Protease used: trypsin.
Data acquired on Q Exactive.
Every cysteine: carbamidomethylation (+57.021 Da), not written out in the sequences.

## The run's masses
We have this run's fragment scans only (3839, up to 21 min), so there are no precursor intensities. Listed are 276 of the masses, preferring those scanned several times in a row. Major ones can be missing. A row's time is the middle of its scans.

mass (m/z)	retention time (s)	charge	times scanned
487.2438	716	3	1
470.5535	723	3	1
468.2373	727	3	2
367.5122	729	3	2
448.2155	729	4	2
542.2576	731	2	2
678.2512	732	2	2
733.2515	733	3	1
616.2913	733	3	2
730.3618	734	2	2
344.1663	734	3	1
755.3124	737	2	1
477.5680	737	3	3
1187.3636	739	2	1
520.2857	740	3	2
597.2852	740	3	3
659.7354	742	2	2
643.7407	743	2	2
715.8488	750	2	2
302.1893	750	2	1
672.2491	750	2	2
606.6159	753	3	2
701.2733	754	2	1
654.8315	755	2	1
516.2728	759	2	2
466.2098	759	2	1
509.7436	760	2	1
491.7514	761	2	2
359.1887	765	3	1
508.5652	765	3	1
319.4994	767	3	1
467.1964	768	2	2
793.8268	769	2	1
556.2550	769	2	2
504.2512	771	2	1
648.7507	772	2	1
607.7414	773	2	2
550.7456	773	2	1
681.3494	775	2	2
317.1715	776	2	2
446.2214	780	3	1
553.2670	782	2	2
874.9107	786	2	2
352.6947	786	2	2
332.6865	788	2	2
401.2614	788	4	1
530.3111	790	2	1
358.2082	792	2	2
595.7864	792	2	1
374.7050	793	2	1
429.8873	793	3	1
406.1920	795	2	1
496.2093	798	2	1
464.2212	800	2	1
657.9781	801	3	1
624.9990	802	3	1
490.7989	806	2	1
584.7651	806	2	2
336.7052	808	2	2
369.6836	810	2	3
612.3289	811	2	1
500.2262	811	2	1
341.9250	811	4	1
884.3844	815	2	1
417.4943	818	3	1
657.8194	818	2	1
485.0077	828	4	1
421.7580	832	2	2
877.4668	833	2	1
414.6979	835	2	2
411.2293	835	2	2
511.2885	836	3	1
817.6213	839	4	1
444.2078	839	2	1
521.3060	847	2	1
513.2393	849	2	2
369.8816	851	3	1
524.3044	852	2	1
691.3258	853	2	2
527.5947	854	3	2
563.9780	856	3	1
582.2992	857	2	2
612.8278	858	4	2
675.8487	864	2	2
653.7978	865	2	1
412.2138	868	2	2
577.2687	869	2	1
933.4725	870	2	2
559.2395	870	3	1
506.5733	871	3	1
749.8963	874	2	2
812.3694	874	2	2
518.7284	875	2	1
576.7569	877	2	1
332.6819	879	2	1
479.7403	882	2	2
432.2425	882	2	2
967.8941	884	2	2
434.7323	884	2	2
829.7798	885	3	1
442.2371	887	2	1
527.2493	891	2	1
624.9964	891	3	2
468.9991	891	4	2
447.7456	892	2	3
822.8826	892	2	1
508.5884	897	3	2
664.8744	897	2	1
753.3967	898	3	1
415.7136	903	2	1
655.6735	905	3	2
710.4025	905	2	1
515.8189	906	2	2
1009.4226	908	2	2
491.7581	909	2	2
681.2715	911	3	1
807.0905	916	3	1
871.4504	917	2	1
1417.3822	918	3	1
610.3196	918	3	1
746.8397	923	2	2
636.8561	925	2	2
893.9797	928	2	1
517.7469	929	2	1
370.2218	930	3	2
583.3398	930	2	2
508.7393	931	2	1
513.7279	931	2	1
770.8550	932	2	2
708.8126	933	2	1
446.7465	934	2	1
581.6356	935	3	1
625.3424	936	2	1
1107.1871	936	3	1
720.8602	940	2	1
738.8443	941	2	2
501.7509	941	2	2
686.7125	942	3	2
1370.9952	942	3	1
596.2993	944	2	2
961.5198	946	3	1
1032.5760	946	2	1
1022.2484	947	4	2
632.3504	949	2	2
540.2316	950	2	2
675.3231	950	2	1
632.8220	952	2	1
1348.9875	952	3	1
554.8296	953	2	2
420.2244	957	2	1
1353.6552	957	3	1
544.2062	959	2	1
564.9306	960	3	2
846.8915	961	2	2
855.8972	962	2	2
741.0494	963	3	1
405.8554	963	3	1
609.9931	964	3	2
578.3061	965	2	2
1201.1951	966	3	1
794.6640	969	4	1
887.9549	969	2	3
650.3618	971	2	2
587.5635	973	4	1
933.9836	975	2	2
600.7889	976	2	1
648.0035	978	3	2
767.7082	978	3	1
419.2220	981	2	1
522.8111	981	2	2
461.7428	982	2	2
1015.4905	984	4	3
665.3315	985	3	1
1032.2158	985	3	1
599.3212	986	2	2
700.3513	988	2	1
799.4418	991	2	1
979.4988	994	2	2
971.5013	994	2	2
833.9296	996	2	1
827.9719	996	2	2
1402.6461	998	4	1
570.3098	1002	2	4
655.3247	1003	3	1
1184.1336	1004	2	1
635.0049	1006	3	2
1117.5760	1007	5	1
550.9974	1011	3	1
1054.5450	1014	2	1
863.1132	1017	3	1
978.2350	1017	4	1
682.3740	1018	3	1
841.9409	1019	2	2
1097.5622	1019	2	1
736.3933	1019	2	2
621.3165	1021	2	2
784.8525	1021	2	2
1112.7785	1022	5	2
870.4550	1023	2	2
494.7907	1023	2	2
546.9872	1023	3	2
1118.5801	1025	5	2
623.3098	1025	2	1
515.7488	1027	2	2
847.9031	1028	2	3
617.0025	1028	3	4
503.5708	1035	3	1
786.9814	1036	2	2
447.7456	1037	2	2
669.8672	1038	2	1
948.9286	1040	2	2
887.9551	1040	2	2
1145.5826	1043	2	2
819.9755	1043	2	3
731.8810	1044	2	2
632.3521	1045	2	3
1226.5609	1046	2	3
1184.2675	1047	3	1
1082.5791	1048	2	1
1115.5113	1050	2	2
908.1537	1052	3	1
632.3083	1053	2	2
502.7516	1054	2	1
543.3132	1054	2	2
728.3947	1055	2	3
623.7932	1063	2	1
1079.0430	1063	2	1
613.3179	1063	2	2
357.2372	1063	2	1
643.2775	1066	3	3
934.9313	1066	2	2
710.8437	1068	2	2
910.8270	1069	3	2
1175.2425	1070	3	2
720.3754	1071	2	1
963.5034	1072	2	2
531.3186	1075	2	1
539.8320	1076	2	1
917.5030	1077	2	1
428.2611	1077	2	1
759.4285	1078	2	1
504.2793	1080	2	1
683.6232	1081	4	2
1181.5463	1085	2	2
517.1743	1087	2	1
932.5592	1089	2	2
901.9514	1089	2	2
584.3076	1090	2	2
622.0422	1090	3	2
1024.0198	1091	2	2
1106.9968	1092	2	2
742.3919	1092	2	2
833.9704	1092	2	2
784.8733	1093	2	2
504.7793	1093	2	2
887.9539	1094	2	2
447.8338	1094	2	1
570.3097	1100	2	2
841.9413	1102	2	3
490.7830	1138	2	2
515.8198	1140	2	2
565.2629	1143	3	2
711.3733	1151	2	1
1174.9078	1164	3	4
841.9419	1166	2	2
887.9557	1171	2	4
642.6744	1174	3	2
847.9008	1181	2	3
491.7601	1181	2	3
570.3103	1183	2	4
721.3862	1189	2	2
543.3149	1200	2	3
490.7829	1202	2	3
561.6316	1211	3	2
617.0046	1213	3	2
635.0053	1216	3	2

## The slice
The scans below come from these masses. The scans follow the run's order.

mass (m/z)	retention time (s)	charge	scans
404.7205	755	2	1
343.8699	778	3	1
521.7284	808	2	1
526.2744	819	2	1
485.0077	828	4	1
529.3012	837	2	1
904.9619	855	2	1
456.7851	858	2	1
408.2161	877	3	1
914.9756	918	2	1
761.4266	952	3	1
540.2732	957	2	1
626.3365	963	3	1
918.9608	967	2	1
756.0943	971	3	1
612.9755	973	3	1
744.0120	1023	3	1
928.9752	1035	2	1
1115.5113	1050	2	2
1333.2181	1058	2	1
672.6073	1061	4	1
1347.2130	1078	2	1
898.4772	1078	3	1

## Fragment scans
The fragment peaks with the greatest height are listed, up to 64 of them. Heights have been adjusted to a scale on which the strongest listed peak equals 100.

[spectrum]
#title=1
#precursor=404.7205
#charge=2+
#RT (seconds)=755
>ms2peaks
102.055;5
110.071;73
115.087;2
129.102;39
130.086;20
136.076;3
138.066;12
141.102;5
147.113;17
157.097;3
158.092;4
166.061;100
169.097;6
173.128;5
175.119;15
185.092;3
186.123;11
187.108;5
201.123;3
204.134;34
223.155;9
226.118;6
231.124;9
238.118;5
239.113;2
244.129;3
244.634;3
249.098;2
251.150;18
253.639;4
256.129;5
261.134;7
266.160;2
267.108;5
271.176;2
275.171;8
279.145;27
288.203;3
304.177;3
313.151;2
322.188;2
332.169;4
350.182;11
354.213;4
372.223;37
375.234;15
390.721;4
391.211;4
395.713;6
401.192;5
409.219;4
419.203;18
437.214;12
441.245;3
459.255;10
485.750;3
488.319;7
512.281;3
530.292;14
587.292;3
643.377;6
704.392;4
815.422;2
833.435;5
Marked peaks: imm(H) (110.071), y1-H2O+ (129.102), y1-NH3+ (130.086), a1+ (138.066), internal-PA-CO (141.102), y1+ (147.113), internal-SP-CO (157.097), b1+ (166.061), internal-PA (169.097), internal-SP (185.092), y2-H2O+ (186.123), y2-NH3+ (187.108), y2+ (204.134), internal-PAG (226.118), internal-ASP-H2O (238.118), a2+ (251.150), internal-ASP (256.129), b2-H2O+ (261.134), y3+ (275.171), b2+ (279.145), internal-SPAG (313.151), b3-H2O+ (332.169), b3+ (350.182), y4-H2O+ (354.213), y4+ (372.223), p-H2O++ (395.713), a4+ (409.219), b4-H2O+ (419.203), b4+ (437.214), y5-H2O+ (441.245), y5+ (459.255), y6-H2O+ (512.281), y6+ (530.292), b6-H2O+ (587.292), y7+ (643.377)
Proposed sequence: [Formyl]-HLASPAGK, probability 90%

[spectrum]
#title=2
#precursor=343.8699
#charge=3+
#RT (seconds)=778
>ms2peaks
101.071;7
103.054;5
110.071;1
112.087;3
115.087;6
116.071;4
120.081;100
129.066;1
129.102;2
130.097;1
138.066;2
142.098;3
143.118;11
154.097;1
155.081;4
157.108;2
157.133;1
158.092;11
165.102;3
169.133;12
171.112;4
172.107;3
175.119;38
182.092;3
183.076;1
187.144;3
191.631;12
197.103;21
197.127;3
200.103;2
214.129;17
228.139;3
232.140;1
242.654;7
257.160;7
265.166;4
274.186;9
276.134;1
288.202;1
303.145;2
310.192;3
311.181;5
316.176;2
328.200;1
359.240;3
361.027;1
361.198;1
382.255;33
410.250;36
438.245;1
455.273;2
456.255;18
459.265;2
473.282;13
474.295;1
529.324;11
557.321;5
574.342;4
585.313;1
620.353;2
Marked peaks: imm(Q) (101.071), imm(R-NH3) (112.087), imm(F) (120.081), internal-AV-CO (143.118), y1-H2O+ (157.108), y1-NH3+ (158.092), internal-PV-CO (169.133), internal-AV (171.112), internal-QA-CO (172.107), y1+ (175.119), b2-NH3+ (197.103), internal-PV (197.127), internal-QA (200.103), b2+ (214.129), y2-NH3+ (257.160), y2+ (274.186), internal-FQ (276.134), b3+ (311.181), y3-NH3+ (328.200), a4+ (382.255), b4+ (410.250), y4-H2O+ (455.273), y4-NH3+ (456.255), y4+ (473.282), a5+ (529.324), b5+ (557.321), y5+ (620.353)
Proposed sequence: GRPVFQAVR, probability 99%

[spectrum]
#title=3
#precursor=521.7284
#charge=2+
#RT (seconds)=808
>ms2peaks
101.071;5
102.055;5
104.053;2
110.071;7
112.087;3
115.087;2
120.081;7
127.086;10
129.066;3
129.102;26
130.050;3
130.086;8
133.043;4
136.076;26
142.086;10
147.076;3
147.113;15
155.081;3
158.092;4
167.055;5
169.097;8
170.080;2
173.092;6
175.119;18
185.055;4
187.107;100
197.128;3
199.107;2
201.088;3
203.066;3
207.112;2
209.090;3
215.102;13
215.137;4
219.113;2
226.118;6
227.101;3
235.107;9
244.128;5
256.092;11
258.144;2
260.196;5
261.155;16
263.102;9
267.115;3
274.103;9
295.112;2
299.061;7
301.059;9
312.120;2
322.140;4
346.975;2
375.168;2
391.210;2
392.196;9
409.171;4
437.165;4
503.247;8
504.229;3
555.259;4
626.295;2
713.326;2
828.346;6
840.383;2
Marked peaks: imm(M) (104.053), y1-H2O+ (129.102), y1-NH3+ (130.086), imm(Y) (136.076), y1+ (147.113), internal-DS-H2O (185.055), a2+ (187.107), internal-DS (203.066), internal-AY-CO (207.112), b2+ (215.102), internal-AY (235.107), y2-NH3+ (244.128), internal-DSA-H2O (256.092), y2+ (261.155), internal-YM-CO (267.115), internal-DSA (274.103), internal-YM (295.112), b3-H2O+ (312.120), internal-SAY (322.140), y3-NH3+ (375.168), y3+ (392.196), internal-DSAY (437.165), y4+ (555.259), y5+ (626.295), y6+ (713.326), y7+ (828.346)
Proposed sequence: DVDSAYMNK, probability 99%

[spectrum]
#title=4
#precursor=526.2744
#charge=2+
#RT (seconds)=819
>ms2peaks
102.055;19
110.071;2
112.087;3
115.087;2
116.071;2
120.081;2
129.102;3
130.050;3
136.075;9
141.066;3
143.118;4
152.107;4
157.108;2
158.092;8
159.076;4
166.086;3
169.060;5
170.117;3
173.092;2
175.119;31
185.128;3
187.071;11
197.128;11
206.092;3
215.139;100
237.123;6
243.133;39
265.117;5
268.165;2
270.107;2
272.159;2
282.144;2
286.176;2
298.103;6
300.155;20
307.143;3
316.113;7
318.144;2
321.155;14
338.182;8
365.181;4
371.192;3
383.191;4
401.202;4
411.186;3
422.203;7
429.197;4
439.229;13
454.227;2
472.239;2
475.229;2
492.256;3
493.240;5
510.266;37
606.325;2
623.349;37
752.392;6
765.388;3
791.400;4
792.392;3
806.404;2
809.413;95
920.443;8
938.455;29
Marked peaks: imm(E) (102.055), imm(R-NH3) (112.087), imm(Y) (136.075), y1-H2O+ (157.108), y1-NH3+ (158.092), internal-EG-CO (159.076), internal-EG-H2O (169.060), internal-AT (173.092), y1+ (175.119), internal-IA (185.128), internal-EG (187.071), a2+ (215.139), internal-TY-CO (237.123), b2+ (243.133), internal-TY (265.117), internal-IAT-H2O (268.165), a3+ (272.159), b3-H2O+ (282.144), internal-IAT (286.176), internal-EGE-H2O (298.103), b3+ (300.155), internal-EGE (316.113), y2-NH3+ (321.155), y2+ (338.182), internal-GEIA (371.192), a4+ (401.202), b4-H2O+ (411.186), y3-NH3+ (422.203), b4+ (429.197), y3+ (439.229), y4-H2O+ (492.256), y4-NH3+ (493.240), y4+ (510.266), y5-NH3+ (606.325), y5+ (623.349), y6+ (752.392), y7-H2O+ (791.400), y7-NH3+ (792.392), y7+ (809.413), y8-H2O+ (920.443), y8+ (938.455)
Proposed sequence: LEGEIATYR, probability 99%

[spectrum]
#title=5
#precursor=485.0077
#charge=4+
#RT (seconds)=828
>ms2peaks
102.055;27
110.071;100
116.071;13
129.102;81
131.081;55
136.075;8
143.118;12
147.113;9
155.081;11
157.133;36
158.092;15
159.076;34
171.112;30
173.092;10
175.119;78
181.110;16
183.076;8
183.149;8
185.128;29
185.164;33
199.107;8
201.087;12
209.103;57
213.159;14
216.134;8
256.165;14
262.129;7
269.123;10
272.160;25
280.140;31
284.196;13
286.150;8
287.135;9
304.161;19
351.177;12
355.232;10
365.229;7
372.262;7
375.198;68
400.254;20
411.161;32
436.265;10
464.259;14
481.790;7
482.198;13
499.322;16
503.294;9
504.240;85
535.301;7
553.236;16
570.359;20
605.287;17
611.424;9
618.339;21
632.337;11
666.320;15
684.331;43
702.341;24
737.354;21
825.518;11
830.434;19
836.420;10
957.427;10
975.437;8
Marked peaks: imm(E) (102.055), imm(H) (110.071), internal-SA-CO (131.081), internal-VA-CO (143.118), internal-AL-CO (157.133), y1-NH3+ (158.092), internal-SA (159.076), internal-VA (171.112), internal-EA-CO (173.092), y1+ (175.119), internal-AH-CO (181.110), internal-EA-H2O (183.076), internal-AL (185.128), internal-LV-CO (185.164), b2-NH3+ (199.107), internal-EA (201.087), internal-AH (209.103), internal-LV (213.159), b2+ (216.134), internal-ALA (256.165), internal-SAL (272.160), internal-AAH (280.140), internal-ALV (284.196), y2-H2O+ (286.150), y2-NH3+ (287.135), y2+ (304.161), internal-AAHA (351.177), internal-ALVA (355.232), a4+ (372.262), y3+ (375.198), b4+ (400.254), internal-HASD (411.161), b10++ (481.790), b5+ (499.322), y4+ (504.240), b6+ (570.359), y5+ (605.287), b13++ (618.339), y13++ (684.331), y6+ (702.341), b9+ (825.518), y9-H2O+ (957.427), y9+ (975.437)
Proposed sequence: KSALVALAAHASDPTEAER, probability 99%

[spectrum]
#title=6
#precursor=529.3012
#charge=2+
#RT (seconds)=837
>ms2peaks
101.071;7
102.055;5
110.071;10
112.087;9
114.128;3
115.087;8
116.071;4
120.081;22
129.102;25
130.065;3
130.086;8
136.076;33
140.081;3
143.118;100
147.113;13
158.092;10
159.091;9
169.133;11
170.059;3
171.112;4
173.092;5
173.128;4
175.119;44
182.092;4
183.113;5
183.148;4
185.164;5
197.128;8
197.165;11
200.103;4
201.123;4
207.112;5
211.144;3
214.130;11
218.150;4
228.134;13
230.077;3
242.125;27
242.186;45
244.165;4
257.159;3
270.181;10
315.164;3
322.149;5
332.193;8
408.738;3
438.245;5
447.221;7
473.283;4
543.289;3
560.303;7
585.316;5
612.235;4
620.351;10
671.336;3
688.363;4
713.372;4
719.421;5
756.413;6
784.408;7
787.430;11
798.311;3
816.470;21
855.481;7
Compared with scan 2, this peptide measures about 28.00 Da heavier. Recurring here: that scan's y1+, y4+ and y5+. Moved by the same mass: that scan's b2+ to 242.125, b4+ to 438.245, b5+ to 585.316.
Marked peaks: imm(Q) (101.071), imm(R-NH3) (112.087), imm(F) (120.081), y1-NH3+ (158.092), y1+ (175.119), a2+ (214.130), b2+ (242.125), y2-NH3+ (257.159), b3-NH3+ (322.149), y7++ (408.738), b4+ (438.245), y4+ (473.283), internal-PVFQA (543.289), b5+ (585.316), y5+ (620.351), b6+ (713.372), y6+ (719.421), a7+ (756.413), b7+ (784.408), y7+ (816.470)
Proposed sequence: [Formyl]-GRPVFQAVR, probability 75%

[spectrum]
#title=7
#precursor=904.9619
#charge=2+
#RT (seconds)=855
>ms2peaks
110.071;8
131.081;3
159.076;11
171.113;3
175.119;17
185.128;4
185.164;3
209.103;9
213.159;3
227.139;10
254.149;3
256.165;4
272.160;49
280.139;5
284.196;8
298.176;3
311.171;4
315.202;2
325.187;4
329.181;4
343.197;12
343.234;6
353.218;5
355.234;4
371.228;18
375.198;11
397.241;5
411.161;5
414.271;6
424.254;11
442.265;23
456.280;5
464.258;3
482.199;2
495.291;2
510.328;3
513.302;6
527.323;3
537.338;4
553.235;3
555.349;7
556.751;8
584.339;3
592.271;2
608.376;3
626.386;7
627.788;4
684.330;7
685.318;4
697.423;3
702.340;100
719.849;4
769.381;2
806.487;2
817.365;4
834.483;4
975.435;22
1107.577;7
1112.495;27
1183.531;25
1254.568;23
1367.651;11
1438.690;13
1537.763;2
Against scan 5, the neutral mass is about 128.09 Da lighter. The peaks in common include scan 5's y1+, y3+, y6+, y9+ and y13++. Shifted by that mass: scan 5's b4+ to 272.160 (b3+ here), b5+ to 371.228 (b4+ here), b6+ to 442.265 (b5+ here), b9+ to 697.423 (b8+ here).
Marked peaks: imm(H) (110.071), a2+ (131.081), b2+ (159.076), internal-VA (171.113), y1+ (175.119), internal-AL (185.128), internal-LV-CO (185.164), internal-AH (209.103), internal-LV (213.159), b3-H2O+ (254.149), internal-ALA (256.165), b3+ (272.160), internal-AAH (280.139), internal-ALV (284.196), a4+ (343.234), b4-H2O+ (353.218), internal-ALVA (355.234), b4+ (371.228), y3+ (375.198), internal-HASD (411.161), a5+ (414.271), b5-H2O+ (424.254), b5+ (442.265), b6-H2O+ (537.338), b6+ (555.349), y10++ (556.751), y11++ (592.271), b7-H2O+ (608.376), b7+ (626.386), y12++ (627.788), y13++ (684.330), y6-NH3+ (685.318), b8+ (697.423), y6+ (702.340), y14++ (719.849), y15++ (769.381), a9+ (806.487), y7+ (817.365), b9+ (834.483), y9+ (975.435), b12+ (1107.577), y10+ (1112.495), y11+ (1183.531), y12+ (1254.568), y13+ (1367.651), y14+ (1438.690), y15+ (1537.763)
Proposed sequence: SALVALAAHASDPTEAER, probability 99%

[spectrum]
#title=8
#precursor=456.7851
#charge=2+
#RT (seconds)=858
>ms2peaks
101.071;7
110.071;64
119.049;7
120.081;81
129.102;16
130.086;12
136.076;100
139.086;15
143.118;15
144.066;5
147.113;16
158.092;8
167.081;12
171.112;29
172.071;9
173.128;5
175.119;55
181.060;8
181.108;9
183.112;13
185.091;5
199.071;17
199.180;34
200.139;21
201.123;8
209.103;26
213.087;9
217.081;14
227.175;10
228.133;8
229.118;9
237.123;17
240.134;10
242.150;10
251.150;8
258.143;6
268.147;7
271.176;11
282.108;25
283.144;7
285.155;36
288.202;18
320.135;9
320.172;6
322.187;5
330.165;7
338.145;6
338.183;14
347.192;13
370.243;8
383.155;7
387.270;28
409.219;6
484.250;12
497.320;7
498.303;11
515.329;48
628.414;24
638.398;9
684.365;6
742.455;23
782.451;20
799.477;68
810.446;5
Marked peaks: imm(Q) (101.071), a2+ (143.118), y1-NH3+ (158.092), b2+ (171.112), y1+ (175.119), b3+ (285.155), y3-NH3+ (370.243), y3+ (387.270), y4-H2O+ (497.320), y4-NH3+ (498.303), y4+ (515.329), y5+ (628.414), y6+ (742.455), y7-NH3+ (782.451), y7+ (799.477)
Proposed sequence: LGNLQIVR, probability 98%

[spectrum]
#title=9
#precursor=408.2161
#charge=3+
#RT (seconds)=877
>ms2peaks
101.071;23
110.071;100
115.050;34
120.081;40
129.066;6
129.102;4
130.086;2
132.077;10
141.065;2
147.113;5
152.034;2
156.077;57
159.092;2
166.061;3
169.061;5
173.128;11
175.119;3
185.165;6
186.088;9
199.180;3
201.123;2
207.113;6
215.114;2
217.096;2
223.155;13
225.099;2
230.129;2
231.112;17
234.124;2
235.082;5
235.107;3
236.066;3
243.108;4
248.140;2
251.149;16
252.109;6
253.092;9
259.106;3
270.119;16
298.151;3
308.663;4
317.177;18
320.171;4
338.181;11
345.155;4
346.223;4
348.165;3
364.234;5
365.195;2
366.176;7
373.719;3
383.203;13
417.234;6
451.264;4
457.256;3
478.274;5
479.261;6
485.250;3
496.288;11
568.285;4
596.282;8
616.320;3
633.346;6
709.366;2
Marked peaks: imm(Q) (101.071), imm(H) (110.071), b2+ (115.050), imm(F) (120.081), y1+ (156.077), internal-SL-CO (173.128), internal-GQ (186.088), internal-SL (201.123), internal-FS-CO (207.113), a3+ (215.114), internal-FS-H2O (217.096), internal-LH-CO (223.155), b3-H2O+ (225.099), internal-FS (235.107), b3+ (243.108), internal-LH (251.149), y2-H2O+ (252.109), y2-NH3+ (253.092), y2+ (270.119), y5-NH3++ (308.663), y5++ (317.177), internal-SLH-H2O (320.171), internal-SLH (338.181), internal-LHI (364.234), y3-H2O+ (365.195), y3-NH3+ (366.176), y6++ (373.719), y3+ (383.203), y7++ (417.234), internal-SLHI (451.264), y4-H2O+ (478.274), y4-NH3+ (479.261), internal-FSLH (485.250), y4+ (496.288), y5-NH3+ (616.320), y5+ (633.346)
Proposed sequence: GGQFSLHILNH, probability 99%

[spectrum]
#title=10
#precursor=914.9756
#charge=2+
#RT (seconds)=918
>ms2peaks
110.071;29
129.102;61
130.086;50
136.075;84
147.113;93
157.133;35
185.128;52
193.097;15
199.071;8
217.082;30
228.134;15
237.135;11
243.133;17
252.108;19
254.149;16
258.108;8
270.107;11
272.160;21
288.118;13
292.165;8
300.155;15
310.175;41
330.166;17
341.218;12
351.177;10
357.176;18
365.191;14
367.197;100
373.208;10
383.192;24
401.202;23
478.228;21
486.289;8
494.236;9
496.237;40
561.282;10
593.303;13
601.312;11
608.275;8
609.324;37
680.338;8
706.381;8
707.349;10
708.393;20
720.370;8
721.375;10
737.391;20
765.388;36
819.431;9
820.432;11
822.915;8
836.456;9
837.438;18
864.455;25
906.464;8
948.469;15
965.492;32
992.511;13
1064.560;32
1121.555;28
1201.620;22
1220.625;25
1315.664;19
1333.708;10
Marked peaks: imm(H) (110.071), y1-H2O+ (129.102), y1-NH3+ (130.086), imm(Y) (136.075), y1+ (147.113), a2+ (157.133), b2+ (185.128), internal-SE-H2O (199.071), internal-SE (217.082), internal-LN (228.134), internal-HV (237.135), internal-EL (243.133), internal-NH (252.108), b3-H2O+ (254.149), internal-QE (258.108), internal-ASE-H2O (270.107), b3+ (272.160), internal-ASE (288.118), y2-H2O+ (292.165), internal-LEG (300.155), y2+ (310.175), internal-SEL (330.166), internal-NHV (351.177), internal-ELN (357.176), internal-LNH (365.191), y3+ (367.197), a4+ (373.208), b4-H2O+ (383.192), b4+ (401.202), y4-H2O+ (478.228), internal-ELNH (494.236), y4+ (496.237), b10++ (561.282), y10++ (601.312), y5+ (609.324), y6+ (708.393), a7+ (737.391), b7+ (765.388), y14++ (822.915), a8+ (836.456), y7+ (837.438), b8+ (864.455), p-NH3++ (906.464), y8-NH3+ (948.469), y8+ (965.492), b9+ (992.511), y9+ (1064.560), b10+ (1121.555), y10+ (1201.620), b11+ (1220.625), y11+ (1315.664), b12+ (1333.708)
Proposed sequence: LASELNHVQEVLEGYK, probability 99%

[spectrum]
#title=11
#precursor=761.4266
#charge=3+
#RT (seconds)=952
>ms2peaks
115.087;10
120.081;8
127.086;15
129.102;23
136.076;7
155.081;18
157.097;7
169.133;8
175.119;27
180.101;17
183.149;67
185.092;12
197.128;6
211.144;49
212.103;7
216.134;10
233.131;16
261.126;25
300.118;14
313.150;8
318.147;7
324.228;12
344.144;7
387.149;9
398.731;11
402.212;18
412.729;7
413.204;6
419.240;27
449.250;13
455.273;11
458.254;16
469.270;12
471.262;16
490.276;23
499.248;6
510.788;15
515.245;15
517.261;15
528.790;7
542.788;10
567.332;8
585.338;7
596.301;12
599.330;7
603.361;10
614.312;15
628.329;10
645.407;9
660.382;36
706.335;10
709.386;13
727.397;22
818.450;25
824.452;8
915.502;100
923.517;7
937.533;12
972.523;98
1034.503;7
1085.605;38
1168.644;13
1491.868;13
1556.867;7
Marked peaks: imm(F) (120.081), internal-GP-CO (127.086), internal-GP (155.081), internal-PS-CO (157.097), internal-VP-CO (169.133), y1+ (175.119), a2+ (183.149), internal-PS (185.092), internal-VP (197.128), b2+ (211.144), internal-GPG (212.103), internal-SK (216.134), internal-IM[Oxidation]-CO (233.131), internal-IM[Oxidation] (261.126), internal-PSD (300.118), internal-GPGT (313.150), internal-M[Oxidation]IG (318.147), internal-PII (324.228), internal-PSDS (387.149), y3-NH3+ (402.212), b8++ (412.729), b4+ (413.204), y3+ (419.240), y9-H2O++ (449.250), y9++ (458.254), b9++ (469.270), internal-PIIM[Oxidation] (471.262), y4+ (490.276), internal-PSDSK (515.245), b11++ (599.330), y5+ (603.361), internal-PSDSKV (614.312), b6+ (628.329), y6+ (660.382), b7-H2O+ (709.386), b7+ (727.397), y8+ (818.450), b8+ (824.452), y9+ (915.502), b19-H2O++ (923.517), b9+ (937.533), y10+ (972.523), y11+ (1085.605), y12-CH4SO+ (1168.644), y15-CH4SO+ (1491.868)
Proposed sequence: LPSDSKVPIIM[Oxidation]IGPGTGLAPFR, probability 99%

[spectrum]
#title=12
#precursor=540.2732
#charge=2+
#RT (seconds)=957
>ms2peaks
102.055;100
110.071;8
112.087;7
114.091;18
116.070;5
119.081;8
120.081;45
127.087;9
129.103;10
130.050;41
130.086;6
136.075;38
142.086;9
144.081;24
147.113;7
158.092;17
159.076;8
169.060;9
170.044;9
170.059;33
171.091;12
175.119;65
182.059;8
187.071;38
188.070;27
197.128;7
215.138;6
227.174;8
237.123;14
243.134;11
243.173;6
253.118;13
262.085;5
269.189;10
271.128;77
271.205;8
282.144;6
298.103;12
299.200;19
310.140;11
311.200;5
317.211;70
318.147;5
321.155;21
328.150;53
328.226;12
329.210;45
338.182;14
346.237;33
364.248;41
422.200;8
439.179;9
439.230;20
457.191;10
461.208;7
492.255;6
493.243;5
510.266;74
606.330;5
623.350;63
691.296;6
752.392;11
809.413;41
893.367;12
Relative to scan 4, this peptide measures about 28.00 Da heavier. The peaks in common include that scan's y1+, y2+, y3+, y4+, y5+, y6+ and y7+. Moved by the same mass: scan 4's b2+ to 271.128, b3+ to 328.150, b4+ to 457.191.
Marked peaks: imm(E) (102.055), imm(R-NH3) (112.087), a1+ (114.091), imm(Y) (136.075), b1+ (142.086), y1-NH3+ (158.092), internal-EG-CO (159.076), internal-EG-H2O (169.060), y1+ (175.119), internal-EG (187.071), a2+ (243.134), b2-H2O+ (253.118), b2+ (271.128), b3-H2O+ (310.140), y2-NH3+ (321.155), b3+ (328.150), y2+ (338.182), y3-NH3+ (422.200), b4-H2O+ (439.179), y3+ (439.230), b4+ (457.191), y4-H2O+ (492.255), y4-NH3+ (493.243), y4+ (510.266), y5+ (623.350), y6+ (752.392), y7+ (809.413)
Proposed sequence: [Formyl]-LEGEIATYR, probability 90%

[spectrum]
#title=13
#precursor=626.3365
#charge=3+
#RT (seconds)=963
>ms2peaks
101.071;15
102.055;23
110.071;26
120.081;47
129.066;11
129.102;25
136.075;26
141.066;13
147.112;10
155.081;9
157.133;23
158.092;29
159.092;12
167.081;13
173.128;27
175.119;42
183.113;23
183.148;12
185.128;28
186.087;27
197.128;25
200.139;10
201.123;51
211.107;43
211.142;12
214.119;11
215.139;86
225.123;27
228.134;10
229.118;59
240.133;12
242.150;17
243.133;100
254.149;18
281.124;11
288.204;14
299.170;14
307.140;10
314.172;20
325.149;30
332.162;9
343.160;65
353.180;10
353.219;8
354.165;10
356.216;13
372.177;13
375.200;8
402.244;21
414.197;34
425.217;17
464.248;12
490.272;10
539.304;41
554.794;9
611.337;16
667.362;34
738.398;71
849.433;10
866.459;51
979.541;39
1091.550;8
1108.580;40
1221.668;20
Marked peaks: imm(Q) (101.071), a1+ (102.055), imm(H) (110.071), internal-AL-CO (157.133), y1-NH3+ (158.092), y1+ (175.119), internal-AL (185.128), internal-NA (186.087), internal-NL-CO (200.139), a2+ (201.123), b2-H2O+ (211.107), internal-VN (214.119), internal-LE-CO (215.139), internal-LE-H2O (225.123), internal-NL (228.134), b2+ (229.118), internal-LQ (242.150), internal-LE (243.133), y2+ (288.204), internal-NAL (299.170), internal-ALE (314.172), b3-H2O+ (325.149), b3+ (343.160), internal-EIE-H2O (354.165), internal-LEI (356.216), internal-EIE (372.177), y3+ (402.244), b4+ (414.197), y7-NH3++ (425.217), y8++ (490.272), y4+ (539.304), y9++ (554.794), y10++ (611.337), y5+ (667.362), y6+ (738.398), y7-NH3+ (849.433), y7+ (866.459), y8+ (979.541), y9-NH3+ (1091.550), y9+ (1108.580), y10+ (1221.668)
Proposed sequence: [Formyl]-TVNALEIELQAQHNLR, probability 85%

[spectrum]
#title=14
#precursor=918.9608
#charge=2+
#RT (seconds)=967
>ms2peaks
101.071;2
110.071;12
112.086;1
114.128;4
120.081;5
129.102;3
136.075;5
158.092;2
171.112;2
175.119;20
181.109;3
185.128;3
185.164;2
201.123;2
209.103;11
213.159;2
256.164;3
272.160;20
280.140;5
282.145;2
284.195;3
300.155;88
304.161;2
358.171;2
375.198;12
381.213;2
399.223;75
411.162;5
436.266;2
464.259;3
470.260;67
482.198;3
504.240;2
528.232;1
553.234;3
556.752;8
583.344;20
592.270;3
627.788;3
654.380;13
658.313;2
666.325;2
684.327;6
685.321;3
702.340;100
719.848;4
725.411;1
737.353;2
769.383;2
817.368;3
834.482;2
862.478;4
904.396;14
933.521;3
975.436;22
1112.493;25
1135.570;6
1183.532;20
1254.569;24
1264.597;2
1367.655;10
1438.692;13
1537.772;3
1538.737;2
Compared with scan 7, the neutral mass is about 28.00 Da heavier. Recurring here: that scan's y11++, y12+, y12++, y13+, y13++, y14+, y14++ and y15++. Shifted by that mass: scan 7's b3+ to 300.155, b4+ to 399.223, b5+ to 470.260, b6+ to 583.344, b7+ to 654.380.
Marked peaks: imm(H) (110.071), imm(R-NH3) (112.086), y1-NH3+ (158.092), internal-VA (171.112), y1+ (175.119), internal-AH-CO (181.109), internal-AL (185.128), internal-LV-CO (185.164), internal-AH (209.103), internal-LV (213.159), internal-ALA (256.164), a3+ (272.160), internal-AAH (280.140), b3-H2O+ (282.145), internal-ALV (284.195), b3+ (300.155), y2+ (304.161), y3-NH3+ (358.171), y3+ (375.198), b4-H2O+ (381.213), b4+ (399.223), internal-HASD (411.162), b5+ (470.260), y4+ (504.240), internal-PTEAE (528.232), y10++ (556.752), b6+ (583.344), y11++ (592.270), y12++ (627.788), b7+ (654.380), y13++ (684.327), y6-NH3+ (685.321), y6+ (702.340), y14++ (719.848), y15++ (769.383), y7+ (817.368), a9+ (834.482), b9+ (862.478), y8+ (904.396), b10+ (933.521), y9+ (975.436), y10+ (1112.493), b12+ (1135.570), y11+ (1183.532), y12+ (1254.569), y13+ (1367.655), y14+ (1438.692)
Proposed sequence: [Formyl]-SALVALAAHASDPTEAER, probability 90%

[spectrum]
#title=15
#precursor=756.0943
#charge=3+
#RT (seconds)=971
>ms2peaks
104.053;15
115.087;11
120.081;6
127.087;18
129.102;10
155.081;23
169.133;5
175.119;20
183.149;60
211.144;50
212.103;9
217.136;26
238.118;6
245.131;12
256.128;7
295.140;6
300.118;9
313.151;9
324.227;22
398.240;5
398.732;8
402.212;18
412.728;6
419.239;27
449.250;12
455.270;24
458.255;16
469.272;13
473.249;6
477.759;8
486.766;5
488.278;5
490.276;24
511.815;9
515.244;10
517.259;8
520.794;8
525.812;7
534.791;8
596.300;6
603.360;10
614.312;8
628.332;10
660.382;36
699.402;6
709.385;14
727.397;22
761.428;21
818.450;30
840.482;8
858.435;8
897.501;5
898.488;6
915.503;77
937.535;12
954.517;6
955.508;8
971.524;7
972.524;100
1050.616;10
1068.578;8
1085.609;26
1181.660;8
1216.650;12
Against scan 11, the neutral mass is about 16.00 Da lighter. Shared peaks include that scan's y4+, y5+, y6+, y8+, y9+, y9++, y10+ and y11+.
Marked peaks: imm(M) (104.053), imm(F) (120.081), internal-GP-CO (127.087), internal-GP (155.081), y1+ (175.119), a2+ (183.149), b2+ (211.144), internal-GPG (212.103), internal-IM-CO (217.136), internal-PGT-H2O (238.118), internal-IM (245.131), internal-PGT (256.128), internal-PSD (300.118), internal-GPGT (313.151), internal-PII (324.227), y3-NH3+ (402.212), b8++ (412.728), y3+ (419.239), y9-H2O++ (449.250), internal-PIIM (455.270), y9++ (458.255), b9++ (469.272), y4-NH3+ (473.249), y10-H2O++ (477.759), y10++ (486.766), y4+ (490.276), internal-PSDSK (515.244), b10++ (525.812), y11-NH3++ (534.791), y5+ (603.360), internal-PSDSKV (614.312), b6+ (628.332), y6+ (660.382), a7+ (699.402), b7-H2O+ (709.385), b7+ (727.397), y7+ (761.428), y8+ (818.450), y9-H2O+ (897.501), y9+ (915.503), b9+ (937.535), y10-H2O+ (954.517), y10+ (972.524), b10+ (1050.616), y11-NH3+ (1068.578), y11+ (1085.609), b11+ (1181.660), y12+ (1216.650)
Proposed sequence: LPSDSKVPIIMIGPGTGLAPFR, probability 99%

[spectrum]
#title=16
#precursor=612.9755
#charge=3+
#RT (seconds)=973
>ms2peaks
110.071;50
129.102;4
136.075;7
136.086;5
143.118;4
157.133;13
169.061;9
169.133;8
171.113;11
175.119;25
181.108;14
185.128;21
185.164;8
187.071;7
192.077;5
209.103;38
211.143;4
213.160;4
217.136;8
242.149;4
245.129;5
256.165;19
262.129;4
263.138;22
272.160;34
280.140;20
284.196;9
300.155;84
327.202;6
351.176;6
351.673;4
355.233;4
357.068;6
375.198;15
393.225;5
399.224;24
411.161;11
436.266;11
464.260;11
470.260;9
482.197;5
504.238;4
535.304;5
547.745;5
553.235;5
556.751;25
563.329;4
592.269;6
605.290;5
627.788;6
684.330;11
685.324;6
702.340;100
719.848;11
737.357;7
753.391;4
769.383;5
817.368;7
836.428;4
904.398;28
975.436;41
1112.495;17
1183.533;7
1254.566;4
The same neutral mass as scan 14, in a different charge state and at about the same time. Recurring here: scan 14's y10++, y11+, y11++, y12+, y12++, y13++, y14++ and y15++.
Marked peaks: imm(H) (110.071), internal-VA-CO (143.118), internal-AL-CO (157.133), b2-H2O+ (169.061), internal-VA (171.113), y1+ (175.119), internal-AH-CO (181.108), internal-AL (185.128), internal-LV-CO (185.164), b2+ (187.071), internal-AH (209.103), internal-LV (213.160), internal-ALA (256.165), a3+ (272.160), internal-AAH (280.140), internal-ALV (284.196), b3+ (300.155), internal-ALAA (327.202), internal-AAHA (351.176), y6++ (351.673), internal-ALVA (355.233), y3+ (375.198), internal-LAAH (393.225), b4+ (399.224), internal-HASD (411.161), b5+ (470.260), y4+ (504.238), y10-H2O++ (547.745), y10++ (556.751), y11++ (592.269), y5+ (605.290), y12++ (627.788), y13++ (684.330), y6+ (702.340), y14++ (719.848), y15++ (769.383), y7+ (817.368), y8+ (904.398), y9+ (975.436), y10+ (1112.495), y11+ (1183.533), y12+ (1254.566)
Proposed sequence: [Formyl]-SALVALAAHASDPTEAER, probability 90%

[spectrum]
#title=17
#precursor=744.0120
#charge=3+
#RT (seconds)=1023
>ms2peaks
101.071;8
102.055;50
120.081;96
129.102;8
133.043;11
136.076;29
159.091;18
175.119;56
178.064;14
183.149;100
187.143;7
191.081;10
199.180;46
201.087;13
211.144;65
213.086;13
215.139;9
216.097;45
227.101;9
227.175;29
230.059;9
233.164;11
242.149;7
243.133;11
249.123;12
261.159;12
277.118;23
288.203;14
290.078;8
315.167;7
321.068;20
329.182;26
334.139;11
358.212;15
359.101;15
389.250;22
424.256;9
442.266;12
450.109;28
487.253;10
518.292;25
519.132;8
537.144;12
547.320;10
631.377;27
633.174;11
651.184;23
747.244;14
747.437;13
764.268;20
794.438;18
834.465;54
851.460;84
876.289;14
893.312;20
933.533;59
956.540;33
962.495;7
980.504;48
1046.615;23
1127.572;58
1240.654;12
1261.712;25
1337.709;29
Marked peaks: imm(E) (102.055), imm(F) (120.081), a1+ (133.043), imm(Y) (136.076), y1+ (175.119), internal-PL-CO (183.149), internal-TL-CO (187.143), internal-PL (211.144), internal-TL (215.139), internal-EP (227.101), internal-LF-CO (233.164), internal-LE (243.133), internal-FE-CO (249.123), internal-LF (261.159), internal-FE (277.118), y2+ (288.203), internal-CE (290.078), internal-SNL (315.167), b2+ (321.068), internal-FEG (334.139), internal-PLF (358.212), y3+ (389.250), b3+ (450.109), internal-EPLF (487.253), y4+ (518.292), b4-H2O+ (519.132), b4+ (537.144), y5+ (631.377), b5-H2O+ (633.174), b5+ (651.184), b6-NH3+ (747.244), b6+ (764.268), y6+ (794.438), y7+ (851.460), b7-NH3+ (876.289), b7+ (893.312), y8-H2O+ (962.495), y8+ (980.504), y9+ (1127.572), y10+ (1240.654), y11+ (1337.709)
Proposed sequence: CCESNLEPLFEGYIETLR, probability 99%

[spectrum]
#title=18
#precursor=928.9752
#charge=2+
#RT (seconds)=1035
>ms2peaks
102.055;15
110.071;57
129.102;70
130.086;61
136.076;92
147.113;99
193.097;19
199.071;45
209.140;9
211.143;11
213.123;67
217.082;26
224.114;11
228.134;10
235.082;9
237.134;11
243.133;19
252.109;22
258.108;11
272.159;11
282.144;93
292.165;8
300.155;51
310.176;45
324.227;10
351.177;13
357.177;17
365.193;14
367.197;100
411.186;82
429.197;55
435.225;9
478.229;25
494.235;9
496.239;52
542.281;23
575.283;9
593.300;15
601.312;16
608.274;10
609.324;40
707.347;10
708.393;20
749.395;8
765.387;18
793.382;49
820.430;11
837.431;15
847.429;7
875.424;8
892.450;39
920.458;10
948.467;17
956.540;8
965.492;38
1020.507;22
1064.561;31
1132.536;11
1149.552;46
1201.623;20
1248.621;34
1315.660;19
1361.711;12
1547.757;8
Against scan 10, this peptide measures about 28.00 Da heavier. Recurring here: scan 10's y5+, y6+, y7+, y8+, y9+, y10+, y10++ and y11+. Shifted by that mass: that scan's b2+ to 213.123, b3+ to 300.155, b4+ to 429.197, b7+ to 793.382, b8+ to 892.450.
Marked peaks: imm(E) (102.055), imm(H) (110.071), y1-H2O+ (129.102), y1-NH3+ (130.086), imm(Y) (136.076), y1+ (147.113), internal-SE-H2O (199.071), internal-HV-CO (209.140), b2+ (213.123), internal-SE (217.082), internal-NH-CO (224.114), internal-LN (228.134), internal-HV (237.134), internal-EL (243.133), internal-NH (252.109), internal-QE (258.108), a3+ (272.159), b3-H2O+ (282.144), y2-H2O+ (292.165), b3+ (300.155), y2+ (310.176), internal-NHV (351.177), internal-ELN (357.177), internal-LNH (365.193), y3+ (367.197), b4-H2O+ (411.186), b4+ (429.197), y4-H2O+ (478.229), internal-ELNH (494.235), y4+ (496.239), b5+ (542.281), b10++ (575.283), y10++ (601.312), y5+ (609.324), y6+ (708.393), b14-H2O++ (765.387), b7+ (793.382), y7+ (837.431), b8-NH3+ (875.424), b8+ (892.450), p-NH3++ (920.458), y8-NH3+ (948.467), y8+ (965.492), b9+ (1020.507), y9+ (1064.561), b10+ (1149.552), y10+ (1201.623), b11+ (1248.621), y11+ (1315.660), b12+ (1361.711), b14+ (1547.757)
Proposed sequence: [Formyl]-LASELNHVQEVLEGYK, probability 90%

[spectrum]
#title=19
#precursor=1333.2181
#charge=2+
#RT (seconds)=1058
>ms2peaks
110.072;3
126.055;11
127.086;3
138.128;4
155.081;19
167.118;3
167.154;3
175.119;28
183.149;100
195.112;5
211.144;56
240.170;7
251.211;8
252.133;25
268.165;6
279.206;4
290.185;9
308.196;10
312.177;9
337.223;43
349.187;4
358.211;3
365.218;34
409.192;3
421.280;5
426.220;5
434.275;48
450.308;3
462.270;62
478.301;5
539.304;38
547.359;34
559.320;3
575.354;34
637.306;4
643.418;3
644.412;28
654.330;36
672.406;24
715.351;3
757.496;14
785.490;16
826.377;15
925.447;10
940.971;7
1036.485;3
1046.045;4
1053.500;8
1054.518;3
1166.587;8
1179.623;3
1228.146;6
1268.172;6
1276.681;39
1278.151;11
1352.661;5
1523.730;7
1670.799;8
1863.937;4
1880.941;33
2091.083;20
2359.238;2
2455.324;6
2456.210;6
Marked peaks: imm(H) (110.072), internal-PG-CO (127.086), internal-PG (155.081), internal-PP-CO (167.118), y1+ (175.119), a2+ (183.149), internal-PP (195.112), b2+ (211.144), internal-PPG (252.133), internal-GPI (268.165), b3-H2O+ (290.185), b3+ (308.196), y2+ (312.177), a4+ (337.223), internal-PPGP (349.187), internal-PIF (358.211), b4+ (365.218), y3-NH3+ (409.192), internal-PIPI (421.280), y3+ (426.220), a5+ (434.275), b5+ (462.270), y4+ (539.304), a6+ (547.359), internal-PPGPIP (559.320), b6+ (575.354), y5-NH3+ (637.306), a7+ (644.412), y5+ (654.330), b7+ (672.406), internal-PIFGNW (715.351), a8+ (757.496), b8+ (785.490), y7+ (826.377), y8+ (925.447), y16++ (940.971), y9-NH3+ (1036.485), y18++ (1046.045), y9+ (1053.500), y10+ (1166.587), y21++ (1179.623), y22++ (1228.146), y23++ (1276.681), y11+ (1352.661), y13+ (1523.730), y14+ (1670.799), y16+ (1880.941), y18+ (2091.083)
Proposed sequence: LPPGPIPIPIFGNWLQVGDDLNHR, probability 99%

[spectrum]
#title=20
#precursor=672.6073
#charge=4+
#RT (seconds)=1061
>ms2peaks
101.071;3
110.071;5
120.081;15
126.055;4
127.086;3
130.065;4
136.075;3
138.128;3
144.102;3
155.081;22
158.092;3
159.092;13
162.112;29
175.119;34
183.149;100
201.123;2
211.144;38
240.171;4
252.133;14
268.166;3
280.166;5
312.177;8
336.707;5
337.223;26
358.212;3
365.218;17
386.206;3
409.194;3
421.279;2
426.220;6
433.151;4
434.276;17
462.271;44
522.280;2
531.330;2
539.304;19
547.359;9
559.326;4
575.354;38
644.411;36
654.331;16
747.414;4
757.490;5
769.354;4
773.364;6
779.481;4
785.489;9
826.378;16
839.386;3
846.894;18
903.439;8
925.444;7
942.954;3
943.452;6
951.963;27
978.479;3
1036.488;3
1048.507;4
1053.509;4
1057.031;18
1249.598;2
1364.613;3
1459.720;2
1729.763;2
Marked peaks: no assignments
Proposed sequence: no peptide assigned

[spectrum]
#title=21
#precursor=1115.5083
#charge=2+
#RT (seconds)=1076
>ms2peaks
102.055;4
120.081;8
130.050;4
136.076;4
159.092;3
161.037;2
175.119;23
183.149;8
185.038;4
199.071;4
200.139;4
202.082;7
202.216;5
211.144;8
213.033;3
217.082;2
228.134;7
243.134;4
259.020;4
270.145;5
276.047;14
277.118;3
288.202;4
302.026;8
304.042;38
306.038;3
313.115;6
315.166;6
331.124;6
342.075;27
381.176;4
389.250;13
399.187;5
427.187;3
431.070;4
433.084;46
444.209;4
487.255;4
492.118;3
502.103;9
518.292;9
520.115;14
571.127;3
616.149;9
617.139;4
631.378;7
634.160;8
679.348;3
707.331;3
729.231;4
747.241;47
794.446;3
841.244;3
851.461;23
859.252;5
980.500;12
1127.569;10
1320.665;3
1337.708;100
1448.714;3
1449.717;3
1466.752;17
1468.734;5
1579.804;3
The same neutral mass as scan 17, at another charge. Shared peaks include that scan's y3+, y4+, y5+, y6+, y7+, y8+, y9+ and y11+.
Marked peaks: imm(E) (102.055), imm(F) (120.081), imm(Y) (136.076), y1+ (175.119), internal-PL-CO (183.149), internal-ES-H2O (199.071), internal-NL-CO (200.139), internal-SN (202.082), internal-PL (211.144), internal-ES (217.082), internal-NL (228.134), internal-LE (243.134), internal-FE (277.118), y2+ (288.202), internal-ESN-H2O (313.115), internal-SNL (315.166), internal-ESN (331.124), y3+ (389.250), internal-ESNL (444.209), internal-EPLF (487.255), y4+ (518.292), y5+ (631.378), b5-NH3+ (634.160), b6-NH3+ (747.241), y6+ (794.446), y7+ (851.461), y8+ (980.500), y9+ (1127.569), y11+ (1337.708), y12-NH3+ (1449.717), y12+ (1466.752)
Proposed sequence: CCESNLEPLFEGYIETLR, probability 99%

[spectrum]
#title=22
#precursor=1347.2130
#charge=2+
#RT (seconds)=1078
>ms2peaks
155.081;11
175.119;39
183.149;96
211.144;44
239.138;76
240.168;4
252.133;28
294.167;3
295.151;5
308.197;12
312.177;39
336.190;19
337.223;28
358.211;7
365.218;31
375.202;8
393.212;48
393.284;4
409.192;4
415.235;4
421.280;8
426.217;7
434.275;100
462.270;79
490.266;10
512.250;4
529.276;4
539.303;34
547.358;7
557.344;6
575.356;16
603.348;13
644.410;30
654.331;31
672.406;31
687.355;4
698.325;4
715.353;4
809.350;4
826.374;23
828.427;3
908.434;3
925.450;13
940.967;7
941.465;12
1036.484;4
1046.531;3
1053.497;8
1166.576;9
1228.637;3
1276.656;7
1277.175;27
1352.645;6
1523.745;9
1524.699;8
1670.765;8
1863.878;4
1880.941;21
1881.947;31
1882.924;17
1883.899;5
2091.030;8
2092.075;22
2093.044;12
Against scan 19, this peptide measures about 27.99 Da heavier. The peaks in common include that scan's y8+, y9+, y10+, y11+, y13+, y16+, y16++ and y23++. Shifted by that mass: scan 19's b2+ to 239.138, b3+ to 336.190, b4+ to 393.212, b5+ to 490.266, b6+ to 603.348.
Marked peaks: internal-PG (155.081), y1+ (175.119), a2+ (211.144), b2+ (239.138), internal-PPG (252.133), y2-H2O+ (294.167), y2-NH3+ (295.151), a3+ (308.197), y2+ (312.177), b3+ (336.190), internal-PIF (358.211), a4+ (365.218), b4-H2O+ (375.202), b4+ (393.212), y3-NH3+ (409.192), internal-PIFG (415.235), internal-PIPI (421.280), y3+ (426.217), a5+ (462.270), b5+ (490.266), internal-PIFGN (529.276), y4+ (539.303), a6+ (575.356), b6+ (603.348), y5+ (654.331), internal-PIFGNW (715.353), y7-NH3+ (809.350), y7+ (826.374), y8-NH3+ (908.434), y8+ (925.450), y16++ (940.967), y16++ M+1 (941.465), y9-NH3+ (1036.484), y9+ (1053.497), y10+ (1166.576), y23++ (1276.656), y11+ (1352.645), y13+ (1523.745), y16-NH3+ (1863.878), y16+ (1880.941), y16+ M+1 (1881.947)
Proposed sequence: [Formyl]-LPPGPIPIPIFGNWLQVGDDLNHR, probability 90%

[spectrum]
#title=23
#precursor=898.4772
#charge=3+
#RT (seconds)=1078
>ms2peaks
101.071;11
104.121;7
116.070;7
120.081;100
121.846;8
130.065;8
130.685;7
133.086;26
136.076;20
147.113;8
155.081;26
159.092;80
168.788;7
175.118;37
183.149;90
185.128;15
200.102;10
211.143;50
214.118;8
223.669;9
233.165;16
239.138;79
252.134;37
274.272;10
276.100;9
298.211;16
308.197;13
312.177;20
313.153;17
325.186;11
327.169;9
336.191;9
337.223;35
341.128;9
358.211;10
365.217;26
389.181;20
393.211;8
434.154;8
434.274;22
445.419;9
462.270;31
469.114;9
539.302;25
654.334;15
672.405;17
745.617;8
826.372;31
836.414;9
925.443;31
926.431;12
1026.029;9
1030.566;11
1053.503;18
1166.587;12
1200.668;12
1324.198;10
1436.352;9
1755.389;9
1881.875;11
The same neutral mass and time as scan 22, whose b4+, y2+, y4+, y5+, y7+, y8+, y9+ and y10+ recur. So this is probably the same peptide, though this scan can't settle it alone.
Marked peaks: no assignments
Proposed sequence: unidentified

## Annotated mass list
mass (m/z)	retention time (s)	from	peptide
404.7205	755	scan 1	[Formyl]-HLASPAGK
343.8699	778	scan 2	GRPVFQAVR
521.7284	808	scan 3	DVDSAYMNK
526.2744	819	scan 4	LEGEIATYR
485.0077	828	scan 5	KSALVALAAHASDPTEAER
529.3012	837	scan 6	[Formyl]-GRPVFQAVR (uncertain)
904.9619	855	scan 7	SALVALAAHASDPTEAER
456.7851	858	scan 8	LGNLQIVR
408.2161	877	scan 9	GGQFSLHILNH
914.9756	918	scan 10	LASELNHVQEVLEGYK
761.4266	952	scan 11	LPSDSKVPIIM[Oxidation]IGPGTGLAPFR
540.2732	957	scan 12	[Formyl]-LEGEIATYR
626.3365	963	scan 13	[Formyl]-TVNALEIELQAQHNLR
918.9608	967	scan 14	[Formyl]-SALVALAAHASDPTEAER
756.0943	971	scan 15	LPSDSKVPIIMIGPGTGLAPFR
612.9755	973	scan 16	[Formyl]-SALVALAAHASDPTEAER
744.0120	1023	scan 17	CCESNLEPLFEGYIETLR
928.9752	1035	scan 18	[Formyl]-LASELNHVQEVLEGYK
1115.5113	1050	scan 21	CCESNLEPLFEGYIETLR
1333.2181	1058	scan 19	LPPGPIPIPIFGNWLQVGDDLNHR
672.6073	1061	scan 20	no label
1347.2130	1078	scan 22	[Formyl]-LPPGPIPIPIFGNWLQVGDDLNHR
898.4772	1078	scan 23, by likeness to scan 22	[Formyl]-LPPGPIPIPIFGNWLQVGDDLNHR